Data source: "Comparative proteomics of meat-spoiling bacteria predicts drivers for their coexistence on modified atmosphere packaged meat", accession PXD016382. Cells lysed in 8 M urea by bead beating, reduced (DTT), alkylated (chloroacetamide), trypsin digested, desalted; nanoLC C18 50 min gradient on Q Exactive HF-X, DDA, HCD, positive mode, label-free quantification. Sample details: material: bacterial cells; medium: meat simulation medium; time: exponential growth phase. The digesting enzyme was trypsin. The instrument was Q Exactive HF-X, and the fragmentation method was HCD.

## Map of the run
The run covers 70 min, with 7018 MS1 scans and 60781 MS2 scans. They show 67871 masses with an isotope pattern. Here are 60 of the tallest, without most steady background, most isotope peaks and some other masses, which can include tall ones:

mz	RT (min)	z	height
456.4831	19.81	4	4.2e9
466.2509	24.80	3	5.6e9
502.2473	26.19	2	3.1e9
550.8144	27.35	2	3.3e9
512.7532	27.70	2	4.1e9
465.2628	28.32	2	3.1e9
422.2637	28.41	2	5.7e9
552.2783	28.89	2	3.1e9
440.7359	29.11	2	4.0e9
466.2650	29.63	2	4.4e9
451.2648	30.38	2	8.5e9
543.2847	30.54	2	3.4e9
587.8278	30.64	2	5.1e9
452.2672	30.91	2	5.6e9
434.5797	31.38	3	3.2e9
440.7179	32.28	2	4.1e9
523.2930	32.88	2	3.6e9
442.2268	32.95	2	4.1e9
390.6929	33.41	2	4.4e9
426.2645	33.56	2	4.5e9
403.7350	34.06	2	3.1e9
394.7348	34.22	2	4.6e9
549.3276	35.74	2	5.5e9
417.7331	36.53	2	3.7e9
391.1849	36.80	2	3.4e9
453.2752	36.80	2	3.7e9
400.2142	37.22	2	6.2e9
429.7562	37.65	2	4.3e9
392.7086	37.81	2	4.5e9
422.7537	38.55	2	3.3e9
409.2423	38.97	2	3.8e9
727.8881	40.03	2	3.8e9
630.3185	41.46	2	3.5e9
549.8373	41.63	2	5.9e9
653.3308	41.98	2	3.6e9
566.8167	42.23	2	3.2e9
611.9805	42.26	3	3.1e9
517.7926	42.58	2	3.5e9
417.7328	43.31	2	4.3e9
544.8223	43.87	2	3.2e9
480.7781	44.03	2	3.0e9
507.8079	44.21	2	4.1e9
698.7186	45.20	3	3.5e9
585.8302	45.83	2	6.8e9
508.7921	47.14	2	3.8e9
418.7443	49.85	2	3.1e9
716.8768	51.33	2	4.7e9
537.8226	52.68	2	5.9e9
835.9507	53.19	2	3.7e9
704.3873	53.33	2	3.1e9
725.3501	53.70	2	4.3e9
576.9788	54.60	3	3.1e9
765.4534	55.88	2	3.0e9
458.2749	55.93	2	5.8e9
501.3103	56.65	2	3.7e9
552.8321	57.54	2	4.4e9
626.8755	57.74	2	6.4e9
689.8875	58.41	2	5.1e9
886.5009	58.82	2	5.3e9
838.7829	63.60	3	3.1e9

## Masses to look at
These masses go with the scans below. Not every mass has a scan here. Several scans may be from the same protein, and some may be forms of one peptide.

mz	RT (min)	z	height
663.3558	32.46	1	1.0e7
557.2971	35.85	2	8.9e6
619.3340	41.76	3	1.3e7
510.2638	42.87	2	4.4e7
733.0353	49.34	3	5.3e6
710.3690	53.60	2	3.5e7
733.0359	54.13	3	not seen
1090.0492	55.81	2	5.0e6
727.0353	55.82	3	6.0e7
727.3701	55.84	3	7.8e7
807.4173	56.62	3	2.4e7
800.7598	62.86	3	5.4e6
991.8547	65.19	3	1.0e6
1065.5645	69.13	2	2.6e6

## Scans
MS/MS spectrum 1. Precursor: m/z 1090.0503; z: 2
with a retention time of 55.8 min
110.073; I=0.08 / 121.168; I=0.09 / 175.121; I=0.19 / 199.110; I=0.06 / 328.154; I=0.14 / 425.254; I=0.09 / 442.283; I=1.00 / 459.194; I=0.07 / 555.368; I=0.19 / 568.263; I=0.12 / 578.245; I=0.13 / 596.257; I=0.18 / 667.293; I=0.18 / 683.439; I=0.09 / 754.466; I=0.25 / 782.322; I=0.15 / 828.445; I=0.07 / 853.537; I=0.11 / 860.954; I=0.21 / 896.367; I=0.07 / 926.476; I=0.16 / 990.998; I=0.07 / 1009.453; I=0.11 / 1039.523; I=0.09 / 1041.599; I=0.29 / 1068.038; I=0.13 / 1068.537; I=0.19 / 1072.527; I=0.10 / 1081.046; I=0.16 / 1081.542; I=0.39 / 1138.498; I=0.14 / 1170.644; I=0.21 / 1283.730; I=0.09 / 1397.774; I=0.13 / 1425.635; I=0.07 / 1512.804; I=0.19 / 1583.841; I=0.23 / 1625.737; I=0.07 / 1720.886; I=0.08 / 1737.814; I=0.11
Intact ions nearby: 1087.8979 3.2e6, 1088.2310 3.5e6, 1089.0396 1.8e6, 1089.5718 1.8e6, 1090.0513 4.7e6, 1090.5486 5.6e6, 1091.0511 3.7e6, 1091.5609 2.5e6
Fragment matches: 110.073: imm H; 175.121: y1; 199.110: b2; 328.154: b3; 425.254: y4-NH3; 442.283: y4; 459.194: b4; 555.368: y5; 568.263: a5; 578.245: b5-H2O; 596.257: b5; 667.293: b6; 754.466: y7; 782.322: b7; 853.537: y8; 860.954: y16^2; 896.367: b8; 926.476: y17^2; 990.998: y18^2; 1009.453: b9; 1039.523: y19^2; 1041.599: y10; 1081.046: precursor-H2O^2; 1081.542: precursor-NH3^2; 1138.498: b10; 1170.644: y11; 1283.730: y12; 1397.774: y13; 1425.635: b13; 1512.804: y14; 1583.841: y15; 1720.886: y16; 1737.814: b16
Ranked matches:
1. TPEMHADNLEGMVAQIPGIR, 0.99
Source protein: Alpha-ketoacid dehydrogenase subunit beta (KII88_07215, A0AB35G0L2)

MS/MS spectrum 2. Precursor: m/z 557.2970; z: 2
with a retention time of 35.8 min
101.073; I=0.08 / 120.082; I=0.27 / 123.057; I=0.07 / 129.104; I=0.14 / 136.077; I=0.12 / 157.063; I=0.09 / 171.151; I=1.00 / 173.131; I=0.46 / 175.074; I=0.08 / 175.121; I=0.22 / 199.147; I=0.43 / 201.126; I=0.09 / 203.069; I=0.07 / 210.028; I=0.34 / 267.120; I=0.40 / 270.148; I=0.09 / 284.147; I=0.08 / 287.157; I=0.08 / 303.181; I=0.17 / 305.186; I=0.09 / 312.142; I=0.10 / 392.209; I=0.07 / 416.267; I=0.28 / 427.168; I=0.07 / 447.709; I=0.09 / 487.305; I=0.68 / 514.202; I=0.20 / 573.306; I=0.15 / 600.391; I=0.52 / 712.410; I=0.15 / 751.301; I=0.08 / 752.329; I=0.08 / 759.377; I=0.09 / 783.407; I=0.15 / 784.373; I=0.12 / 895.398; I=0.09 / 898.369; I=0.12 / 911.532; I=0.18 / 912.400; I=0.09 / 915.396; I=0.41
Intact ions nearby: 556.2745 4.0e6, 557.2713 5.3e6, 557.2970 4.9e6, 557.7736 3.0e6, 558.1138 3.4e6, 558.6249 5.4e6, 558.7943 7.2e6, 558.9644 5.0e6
Fragment matches: none made
Ranked matches: no confident match

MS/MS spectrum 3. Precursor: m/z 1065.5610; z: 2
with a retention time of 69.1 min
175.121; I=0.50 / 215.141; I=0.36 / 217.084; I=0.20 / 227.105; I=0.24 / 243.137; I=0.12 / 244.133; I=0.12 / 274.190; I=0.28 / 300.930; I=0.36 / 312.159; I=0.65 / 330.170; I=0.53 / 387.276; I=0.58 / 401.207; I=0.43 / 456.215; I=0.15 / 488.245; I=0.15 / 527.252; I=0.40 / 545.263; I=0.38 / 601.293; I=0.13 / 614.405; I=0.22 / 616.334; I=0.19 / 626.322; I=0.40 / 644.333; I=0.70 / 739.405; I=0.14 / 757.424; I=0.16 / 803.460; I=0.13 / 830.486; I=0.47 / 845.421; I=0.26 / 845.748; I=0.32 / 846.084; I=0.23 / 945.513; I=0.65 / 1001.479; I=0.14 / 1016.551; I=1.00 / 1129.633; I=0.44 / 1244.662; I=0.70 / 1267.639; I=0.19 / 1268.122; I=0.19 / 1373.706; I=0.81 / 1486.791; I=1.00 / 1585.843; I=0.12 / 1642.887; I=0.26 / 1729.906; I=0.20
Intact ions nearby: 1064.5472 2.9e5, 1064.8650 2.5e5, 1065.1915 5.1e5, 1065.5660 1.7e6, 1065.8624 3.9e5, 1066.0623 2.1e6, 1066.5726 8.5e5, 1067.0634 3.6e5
Fragment matches: 175.121: y1; 215.141: TL internal; 217.084: b2; 243.137: LE internal; 244.133: SGV internal; 274.190: y2; 312.159: b3-H2O; 330.170: b3; 387.276: y3; 401.207: b4; 488.245: b5; 527.252: b6-H2O; 545.263: b6; 614.405: y5; 616.334: a7; 626.322: b7-H2O; 644.333: b7; 739.405: b8-H2O; 757.424: b8; 830.486: y7; 945.513: y8; 1016.551: y9; 1129.633: y10; 1244.662: y11; 1373.706: y12; 1486.791: y13; 1642.887: y15; 1729.906: y16
Ranked matches:
1. DTLASGVLEDIADSENILVR, 0.99
Source protein: ADP-ribosylglycohydrolase family protein (KII88_09445, A0AB35G1U8)

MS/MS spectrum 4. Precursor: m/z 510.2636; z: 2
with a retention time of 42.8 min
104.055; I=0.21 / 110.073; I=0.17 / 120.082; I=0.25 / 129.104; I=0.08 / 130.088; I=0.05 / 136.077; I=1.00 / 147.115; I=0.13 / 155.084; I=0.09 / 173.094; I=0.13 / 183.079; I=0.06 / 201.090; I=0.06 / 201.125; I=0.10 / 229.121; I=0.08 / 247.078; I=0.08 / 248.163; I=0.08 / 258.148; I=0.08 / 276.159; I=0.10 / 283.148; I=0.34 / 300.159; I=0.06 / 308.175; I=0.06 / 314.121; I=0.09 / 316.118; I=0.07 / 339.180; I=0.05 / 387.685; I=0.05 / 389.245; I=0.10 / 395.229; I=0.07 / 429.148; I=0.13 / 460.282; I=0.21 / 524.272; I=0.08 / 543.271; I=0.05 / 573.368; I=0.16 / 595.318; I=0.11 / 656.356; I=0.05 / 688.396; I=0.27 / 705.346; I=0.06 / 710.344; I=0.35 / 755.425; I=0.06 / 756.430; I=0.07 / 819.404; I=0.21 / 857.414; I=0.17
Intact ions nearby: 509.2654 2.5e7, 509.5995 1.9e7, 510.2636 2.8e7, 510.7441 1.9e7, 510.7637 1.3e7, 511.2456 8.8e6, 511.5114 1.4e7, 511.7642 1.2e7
Fragment matches: 104.055: imm M; 129.104: y1-H2O; 130.088: y1-NH3; 147.115: y1; 173.094: a2; 183.079: b2-H2O; 201.090: b2; 258.148: y2-H2O; 276.159: y2; 300.159: DLA internal; 314.121: b3-H2O; 389.245: y3; 429.148: b4-H2O; 460.282: y4; 573.368: y5; 688.396: y6
Ranked matches:
1. EAMDLALEK, 0.99
Source protein: Alpha-ketoacid dehydrogenase subunit beta (KII88_07215, A0AB35G0L2)

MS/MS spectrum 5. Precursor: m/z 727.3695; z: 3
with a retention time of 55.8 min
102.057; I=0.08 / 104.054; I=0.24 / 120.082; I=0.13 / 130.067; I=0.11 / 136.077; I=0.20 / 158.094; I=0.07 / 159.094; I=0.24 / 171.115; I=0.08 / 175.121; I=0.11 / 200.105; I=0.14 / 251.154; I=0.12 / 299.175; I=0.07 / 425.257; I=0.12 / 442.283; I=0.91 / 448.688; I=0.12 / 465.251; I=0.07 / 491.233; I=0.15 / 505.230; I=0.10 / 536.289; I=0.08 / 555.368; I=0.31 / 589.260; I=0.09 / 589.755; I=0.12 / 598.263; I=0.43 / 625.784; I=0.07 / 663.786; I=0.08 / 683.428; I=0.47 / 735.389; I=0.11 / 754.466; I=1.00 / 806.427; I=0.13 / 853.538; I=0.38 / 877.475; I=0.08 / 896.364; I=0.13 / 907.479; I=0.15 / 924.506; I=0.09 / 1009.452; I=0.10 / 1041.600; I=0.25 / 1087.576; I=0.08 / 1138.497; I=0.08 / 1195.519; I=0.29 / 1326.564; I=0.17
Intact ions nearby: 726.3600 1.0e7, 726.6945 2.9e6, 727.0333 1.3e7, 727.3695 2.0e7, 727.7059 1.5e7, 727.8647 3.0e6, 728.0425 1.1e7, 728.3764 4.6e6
Fragment matches: 102.057: imm E; 104.054: imm M; 158.094: y1-NH3; 171.115: a2; 175.121: y1; 200.105: AQ internal; 299.175: VAQ internal; 425.257: y4-NH3; 442.283: y4; 448.688: b8^2; 505.230: b9^2; 555.368: y5; 589.260: b11-H2O^2; 589.755: b11-NH3^2; 598.263: b11^2; 663.786: b12^2; 683.428: y6; 754.466: y7; 853.538: y8; 896.364: b8; 1009.452: b9; 1041.600: y10; 1138.497: b10; 1195.519: b11; 1326.564: b12
Ranked matches:
1. TPEMHADNLEGMVAQIPGIR selected as M+1, 0.99
Source protein: Alpha-ketoacid dehydrogenase subunit beta (KII88_07215, A0AB35G0L2)

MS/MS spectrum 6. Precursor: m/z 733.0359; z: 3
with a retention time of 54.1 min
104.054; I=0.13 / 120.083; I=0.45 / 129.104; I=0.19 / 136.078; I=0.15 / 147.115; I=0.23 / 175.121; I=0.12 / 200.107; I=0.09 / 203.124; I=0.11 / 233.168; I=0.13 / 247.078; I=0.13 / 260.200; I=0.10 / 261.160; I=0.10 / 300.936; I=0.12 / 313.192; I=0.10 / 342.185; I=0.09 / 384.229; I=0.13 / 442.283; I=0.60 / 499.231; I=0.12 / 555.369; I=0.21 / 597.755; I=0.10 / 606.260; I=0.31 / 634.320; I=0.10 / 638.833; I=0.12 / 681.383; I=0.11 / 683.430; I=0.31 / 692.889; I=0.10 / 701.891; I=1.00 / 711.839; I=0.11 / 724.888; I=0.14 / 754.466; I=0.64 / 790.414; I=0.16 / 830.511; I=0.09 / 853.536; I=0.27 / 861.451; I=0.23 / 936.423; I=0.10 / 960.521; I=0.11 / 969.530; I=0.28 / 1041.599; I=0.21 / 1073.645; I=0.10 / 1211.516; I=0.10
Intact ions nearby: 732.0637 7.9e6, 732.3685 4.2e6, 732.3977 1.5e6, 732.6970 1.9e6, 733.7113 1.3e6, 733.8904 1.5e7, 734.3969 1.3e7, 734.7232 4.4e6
Fragment matches: 104.054: imm M; 175.121: y1; 313.192: AQI internal; 442.283: y4; 555.369: y5; 606.260: b11^2; 683.430: y6; 754.466: y7; 853.536: y8; 1041.599: y10; 1211.516: b11
Ranked matches:
1. TPEM[Oxidation]HADNLEGMVAQIPGIR selected as M+2, 0.85
Source protein: Alpha-ketoacid dehydrogenase subunit beta (KII88_07215, A0AB35G0L2)

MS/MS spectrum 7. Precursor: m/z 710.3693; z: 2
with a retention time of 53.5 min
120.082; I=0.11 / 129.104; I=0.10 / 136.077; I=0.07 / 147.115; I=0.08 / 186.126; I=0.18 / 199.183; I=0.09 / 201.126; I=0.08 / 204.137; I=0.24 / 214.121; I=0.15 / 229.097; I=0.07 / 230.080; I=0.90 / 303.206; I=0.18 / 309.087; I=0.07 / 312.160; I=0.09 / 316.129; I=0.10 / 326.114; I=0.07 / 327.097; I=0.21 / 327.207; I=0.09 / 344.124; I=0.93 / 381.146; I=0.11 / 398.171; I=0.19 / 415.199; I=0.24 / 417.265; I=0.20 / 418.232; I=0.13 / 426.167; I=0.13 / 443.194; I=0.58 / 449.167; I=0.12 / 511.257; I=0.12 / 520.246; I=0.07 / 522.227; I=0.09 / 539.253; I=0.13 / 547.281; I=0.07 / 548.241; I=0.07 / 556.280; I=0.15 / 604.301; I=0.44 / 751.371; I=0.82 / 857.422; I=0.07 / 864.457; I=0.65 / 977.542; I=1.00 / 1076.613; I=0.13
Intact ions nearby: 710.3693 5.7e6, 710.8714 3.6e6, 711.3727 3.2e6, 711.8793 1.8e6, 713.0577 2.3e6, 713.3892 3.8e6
Fragment matches: 120.082: imm F; 129.104: y1-H2O; 147.115: y1; 186.126: y2-H2O; 204.137: y2; 214.121: NV internal; 229.097: NN internal; 230.080: b2; 303.206: y3; 316.129: a3; 326.114: b3-H2O; 327.097: b3-NH3; 327.207: NVL internal; 344.124: b3; 415.199: a4; 418.232: y4; 426.167: b4-NH3; 443.194: b4; 539.253: b5-NH3; 547.281: y5; 556.280: b5; 604.301: y6; 751.371: y7; 864.457: y8; 977.542: y9; 1076.613: y10
Ranked matches:
1. DNNVLIFGEDVGK, 0.99
Source protein: Alpha-ketoacid dehydrogenase subunit beta (KII88_07215, A0AB35G0L2)

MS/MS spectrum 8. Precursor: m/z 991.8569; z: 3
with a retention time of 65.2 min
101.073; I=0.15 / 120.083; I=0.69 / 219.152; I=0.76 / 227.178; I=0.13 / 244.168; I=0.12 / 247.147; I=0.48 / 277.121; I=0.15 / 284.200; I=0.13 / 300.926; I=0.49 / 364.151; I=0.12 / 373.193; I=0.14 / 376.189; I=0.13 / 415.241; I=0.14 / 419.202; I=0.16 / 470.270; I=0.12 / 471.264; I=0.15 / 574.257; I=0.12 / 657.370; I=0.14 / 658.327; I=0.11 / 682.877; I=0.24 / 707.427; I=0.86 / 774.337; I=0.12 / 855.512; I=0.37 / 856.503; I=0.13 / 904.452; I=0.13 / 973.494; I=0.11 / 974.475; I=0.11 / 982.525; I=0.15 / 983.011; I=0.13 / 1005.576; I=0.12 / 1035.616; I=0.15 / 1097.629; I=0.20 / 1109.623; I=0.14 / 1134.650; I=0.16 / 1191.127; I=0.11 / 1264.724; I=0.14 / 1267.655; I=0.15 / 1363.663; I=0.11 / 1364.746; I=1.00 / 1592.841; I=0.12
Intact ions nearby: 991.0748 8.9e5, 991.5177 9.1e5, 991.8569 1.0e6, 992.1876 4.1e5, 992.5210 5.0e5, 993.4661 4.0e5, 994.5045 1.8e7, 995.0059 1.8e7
Fragment matches: 120.083: imm F; 219.152: a2; 247.147: b2; 277.121: FE internal; 364.151: FES internal; 376.189: b3; 574.257: b5-H2O; 658.327: PDFANI internal; 682.877: y12^2; 707.427: y6; 973.494: y17-NH3^2; 1005.576: y9; 1191.127: y21^2; 1363.663: y24^2; 1364.746: y12
Ranked matches:
1. VFESELSAFEELNLPDFANIPVNHIK selected as M+1, 0.80
2. VFESELSAFEELN[Deamidated]LPDFANIPVNHIK, 0.10
Source protein: ADP-ribosylglycohydrolase family protein (KII88_09445, A0AB35G1U8)

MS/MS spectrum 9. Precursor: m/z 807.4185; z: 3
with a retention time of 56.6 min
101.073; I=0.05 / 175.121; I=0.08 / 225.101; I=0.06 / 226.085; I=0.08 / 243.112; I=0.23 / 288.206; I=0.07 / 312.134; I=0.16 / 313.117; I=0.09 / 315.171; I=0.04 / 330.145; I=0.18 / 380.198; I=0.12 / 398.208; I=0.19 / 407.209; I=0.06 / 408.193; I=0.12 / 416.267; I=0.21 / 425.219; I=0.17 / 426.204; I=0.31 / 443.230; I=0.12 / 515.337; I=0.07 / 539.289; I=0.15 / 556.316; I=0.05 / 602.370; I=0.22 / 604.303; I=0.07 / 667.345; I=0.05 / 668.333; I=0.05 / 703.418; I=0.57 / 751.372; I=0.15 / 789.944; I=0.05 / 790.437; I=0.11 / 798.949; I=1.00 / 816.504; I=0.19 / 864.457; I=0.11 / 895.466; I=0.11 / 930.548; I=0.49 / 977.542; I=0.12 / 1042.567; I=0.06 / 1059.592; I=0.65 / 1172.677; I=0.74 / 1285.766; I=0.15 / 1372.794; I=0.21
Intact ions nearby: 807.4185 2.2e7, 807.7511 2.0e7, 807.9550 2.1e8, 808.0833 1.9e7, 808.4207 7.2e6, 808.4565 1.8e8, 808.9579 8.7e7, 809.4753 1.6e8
Against scan 7, this peptide measures about 1000.51 Da heavier. Shared peaks include that scan's y6, y7, y8 and y9.
Fragment matches: 604.303: y6; 751.372: y7; 864.457: y8; 977.542: y9; 1059.592: y10-NH3
Ranked matches:
1. EAMDLALEKDNNVLIFGEDVGK, 0.60
Source protein: Alpha-ketoacid dehydrogenase subunit beta (KII88_07215, A0AB35G0L2), if the peptide is right
Looks chimeric with: QNSILENITSVQLR (2+), giving 175.121: y1; 243.112: b2; 288.206: y2; 330.145: b3; 416.267: y3; 443.230: b4; 515.337: y4; 556.316: b5; 602.370: y5; 703.418: y6; 816.504: y7; 930.548: y8; 1172.677: y10; 1285.766: y11; 1372.794: y12

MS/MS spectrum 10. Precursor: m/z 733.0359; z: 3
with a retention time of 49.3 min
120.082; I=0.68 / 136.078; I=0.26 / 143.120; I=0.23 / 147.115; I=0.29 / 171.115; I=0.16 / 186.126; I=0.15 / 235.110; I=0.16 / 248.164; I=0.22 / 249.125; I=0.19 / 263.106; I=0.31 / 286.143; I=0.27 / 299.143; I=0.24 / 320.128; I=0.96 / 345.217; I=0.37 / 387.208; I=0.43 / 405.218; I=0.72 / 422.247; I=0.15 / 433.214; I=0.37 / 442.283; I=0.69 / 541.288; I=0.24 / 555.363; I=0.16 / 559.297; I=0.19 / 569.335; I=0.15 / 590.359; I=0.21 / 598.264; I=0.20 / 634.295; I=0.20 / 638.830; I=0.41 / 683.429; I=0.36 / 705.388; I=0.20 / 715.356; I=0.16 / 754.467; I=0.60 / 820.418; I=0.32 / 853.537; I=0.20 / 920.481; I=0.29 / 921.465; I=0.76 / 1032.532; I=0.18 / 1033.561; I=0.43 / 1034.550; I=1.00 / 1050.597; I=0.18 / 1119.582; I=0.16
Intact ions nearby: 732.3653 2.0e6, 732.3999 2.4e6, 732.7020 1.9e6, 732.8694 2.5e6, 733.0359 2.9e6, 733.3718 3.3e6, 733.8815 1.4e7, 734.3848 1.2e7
Fragment matches: 171.115: a2; 442.283: y4; 555.363: y5; 598.264: b11^2; 683.429: y6; 754.467: y7; 853.537: y8
Ranked matches:
1. TPEMHADNLEGM[Oxidation]VAQIPGIR selected as M+2, 0.85
Source protein: Alpha-ketoacid dehydrogenase subunit beta (KII88_07215, A0AB35G0L2)

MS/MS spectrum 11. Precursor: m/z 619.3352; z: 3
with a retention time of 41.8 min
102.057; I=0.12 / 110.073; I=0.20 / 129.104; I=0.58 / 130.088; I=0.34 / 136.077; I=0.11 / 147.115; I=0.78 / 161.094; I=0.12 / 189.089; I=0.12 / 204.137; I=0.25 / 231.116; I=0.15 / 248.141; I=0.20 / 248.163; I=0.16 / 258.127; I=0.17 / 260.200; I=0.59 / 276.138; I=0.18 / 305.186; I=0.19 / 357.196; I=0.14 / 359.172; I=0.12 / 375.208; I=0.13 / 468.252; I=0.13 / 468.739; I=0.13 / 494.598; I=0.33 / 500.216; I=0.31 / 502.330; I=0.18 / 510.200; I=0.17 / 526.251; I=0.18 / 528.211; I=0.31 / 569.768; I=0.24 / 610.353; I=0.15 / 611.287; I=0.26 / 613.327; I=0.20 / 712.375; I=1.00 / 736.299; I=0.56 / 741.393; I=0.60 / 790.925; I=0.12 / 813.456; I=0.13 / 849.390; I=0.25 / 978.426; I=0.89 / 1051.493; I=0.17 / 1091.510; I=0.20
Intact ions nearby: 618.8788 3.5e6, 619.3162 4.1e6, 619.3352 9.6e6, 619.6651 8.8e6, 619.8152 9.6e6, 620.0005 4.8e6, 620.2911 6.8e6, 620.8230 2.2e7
Fragment matches: 102.057: imm E; 110.073: imm H; 129.104: y1-H2O; 130.088: y1-NH3; 147.115: y1; 248.141: a2; 248.163: y2; 258.127: b2-H2O; 276.138: b2; 357.196: b3-H2O; 375.208: b3; 494.598: y13^3; 613.327: precursor-H2O^3; 741.393: y13^2; 790.925: y14^2; 813.456: y7
Ranked matches:
1. QFVPENTVQHVDTITK, 0.90
Source protein: ADP-ribosylglycohydrolase family protein (KII88_09445, A0AB35G1U8)
Looks chimeric with: RSDFDDIEIK (2+), giving 260.200: y2; 359.172: b3; 502.330: y4; 736.299: b6; 849.390: b7; 978.426: b8; 1091.510: b9

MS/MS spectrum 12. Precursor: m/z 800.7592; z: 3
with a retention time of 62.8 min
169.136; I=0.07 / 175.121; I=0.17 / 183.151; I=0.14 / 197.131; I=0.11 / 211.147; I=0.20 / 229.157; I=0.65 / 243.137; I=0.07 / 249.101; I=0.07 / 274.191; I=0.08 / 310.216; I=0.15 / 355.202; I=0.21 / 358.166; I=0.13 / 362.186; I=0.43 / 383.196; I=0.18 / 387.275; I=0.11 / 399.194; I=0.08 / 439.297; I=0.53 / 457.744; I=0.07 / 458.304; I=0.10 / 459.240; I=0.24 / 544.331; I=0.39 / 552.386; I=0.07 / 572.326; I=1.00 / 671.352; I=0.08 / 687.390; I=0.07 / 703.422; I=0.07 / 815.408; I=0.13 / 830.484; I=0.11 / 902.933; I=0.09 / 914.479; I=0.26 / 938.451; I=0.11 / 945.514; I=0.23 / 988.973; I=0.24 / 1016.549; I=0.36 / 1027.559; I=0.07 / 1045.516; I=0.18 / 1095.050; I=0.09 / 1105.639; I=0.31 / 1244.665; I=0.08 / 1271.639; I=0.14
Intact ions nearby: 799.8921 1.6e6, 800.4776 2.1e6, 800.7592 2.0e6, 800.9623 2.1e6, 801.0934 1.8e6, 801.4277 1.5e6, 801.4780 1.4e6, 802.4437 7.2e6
Against scan 3, this peptide measures about 270.15 Da heavier. Recurring here: that scan's y1, y2, y3, y7, y8, y9 and y11. Shifted by that mass: that scan's b4 to 671.352 (b6 here), b6 to 815.408 (b8 here), b7 to 914.479 (b9 here), b8 to 1027.559 (b10 here).
Fragment matches: 175.121: y1; 274.191: y2; 358.166: LED internal; 387.275: y3; 457.744: b9^2; 671.352: b6; 815.408: b8; 830.484: y7; 914.479: b9; 945.514: y8; 1016.549: y9; 1027.559: b10; 1244.665: y11; 1271.639: b12
Ranked matches:
1. NRDTLASGVLEDIADSENILVR, 0.99
Source protein: ADP-ribosylglycohydrolase family protein (KII88_09445, A0AB35G1U8)

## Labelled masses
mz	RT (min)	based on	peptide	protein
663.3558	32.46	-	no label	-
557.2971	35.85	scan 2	no label	-
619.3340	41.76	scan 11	QFVPENTVQHVDTITK	ADP-ribosylglycohydrolase family protein (A0AB35G1U8)
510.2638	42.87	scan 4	EAMDLALEK	Alpha-ketoacid dehydrogenase subunit beta (A0AB35G0L2)
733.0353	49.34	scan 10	TPEMHADNLEGM[Oxidation]VAQIPGIR selected as M+2	Alpha-ketoacid dehydrogenase subunit beta (A0AB35G0L2)
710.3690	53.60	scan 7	DNNVLIFGEDVGK	Alpha-ketoacid dehydrogenase subunit beta (A0AB35G0L2)
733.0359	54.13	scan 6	TPEM[Oxidation]HADNLEGMVAQIPGIR selected as M+2	Alpha-ketoacid dehydrogenase subunit beta (A0AB35G0L2)
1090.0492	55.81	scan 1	TPEMHADNLEGMVAQIPGIR	Alpha-ketoacid dehydrogenase subunit beta (A0AB35G0L2)
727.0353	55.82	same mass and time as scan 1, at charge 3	TPEMHADNLEGMVAQIPGIR	Alpha-ketoacid dehydrogenase subunit beta (A0AB35G0L2)
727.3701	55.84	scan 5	TPEMHADNLEGMVAQIPGIR selected as M+1	Alpha-ketoacid dehydrogenase subunit beta (A0AB35G0L2)
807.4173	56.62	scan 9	EAMDLALEKDNNVLIFGEDVGK (uncertain)	Alpha-ketoacid dehydrogenase subunit beta (A0AB35G0L2), if the peptide is right
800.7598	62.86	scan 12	NRDTLASGVLEDIADSENILVR	ADP-ribosylglycohydrolase family protein (A0AB35G1U8)
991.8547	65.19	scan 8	VFESELSAFEELNLPDFANIPVNHIK selected as M+1 (uncertain)	ADP-ribosylglycohydrolase family protein (A0AB35G1U8)
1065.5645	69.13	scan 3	DTLASGVLEDIADSENILVR	ADP-ribosylglycohydrolase family protein (A0AB35G1U8)

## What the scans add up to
- Scans 1, 4, 5, 6, 7 and 10: 3 peptides of Alpha-ketoacid dehydrogenase subunit beta (KII88_07215, A0AB35G0L2). These scans cover residues 12-33 and 125-144 of its 326 residues. Scan 9 may belong here too.
- Scans 3, 8, 11 and 12: 4 peptides of ADP-ribosylglycohydrolase family protein (KII88_09445, A0AB35G1U8). These scans cover residues 80-95, 104-125 and 204-229 of its 312 residues.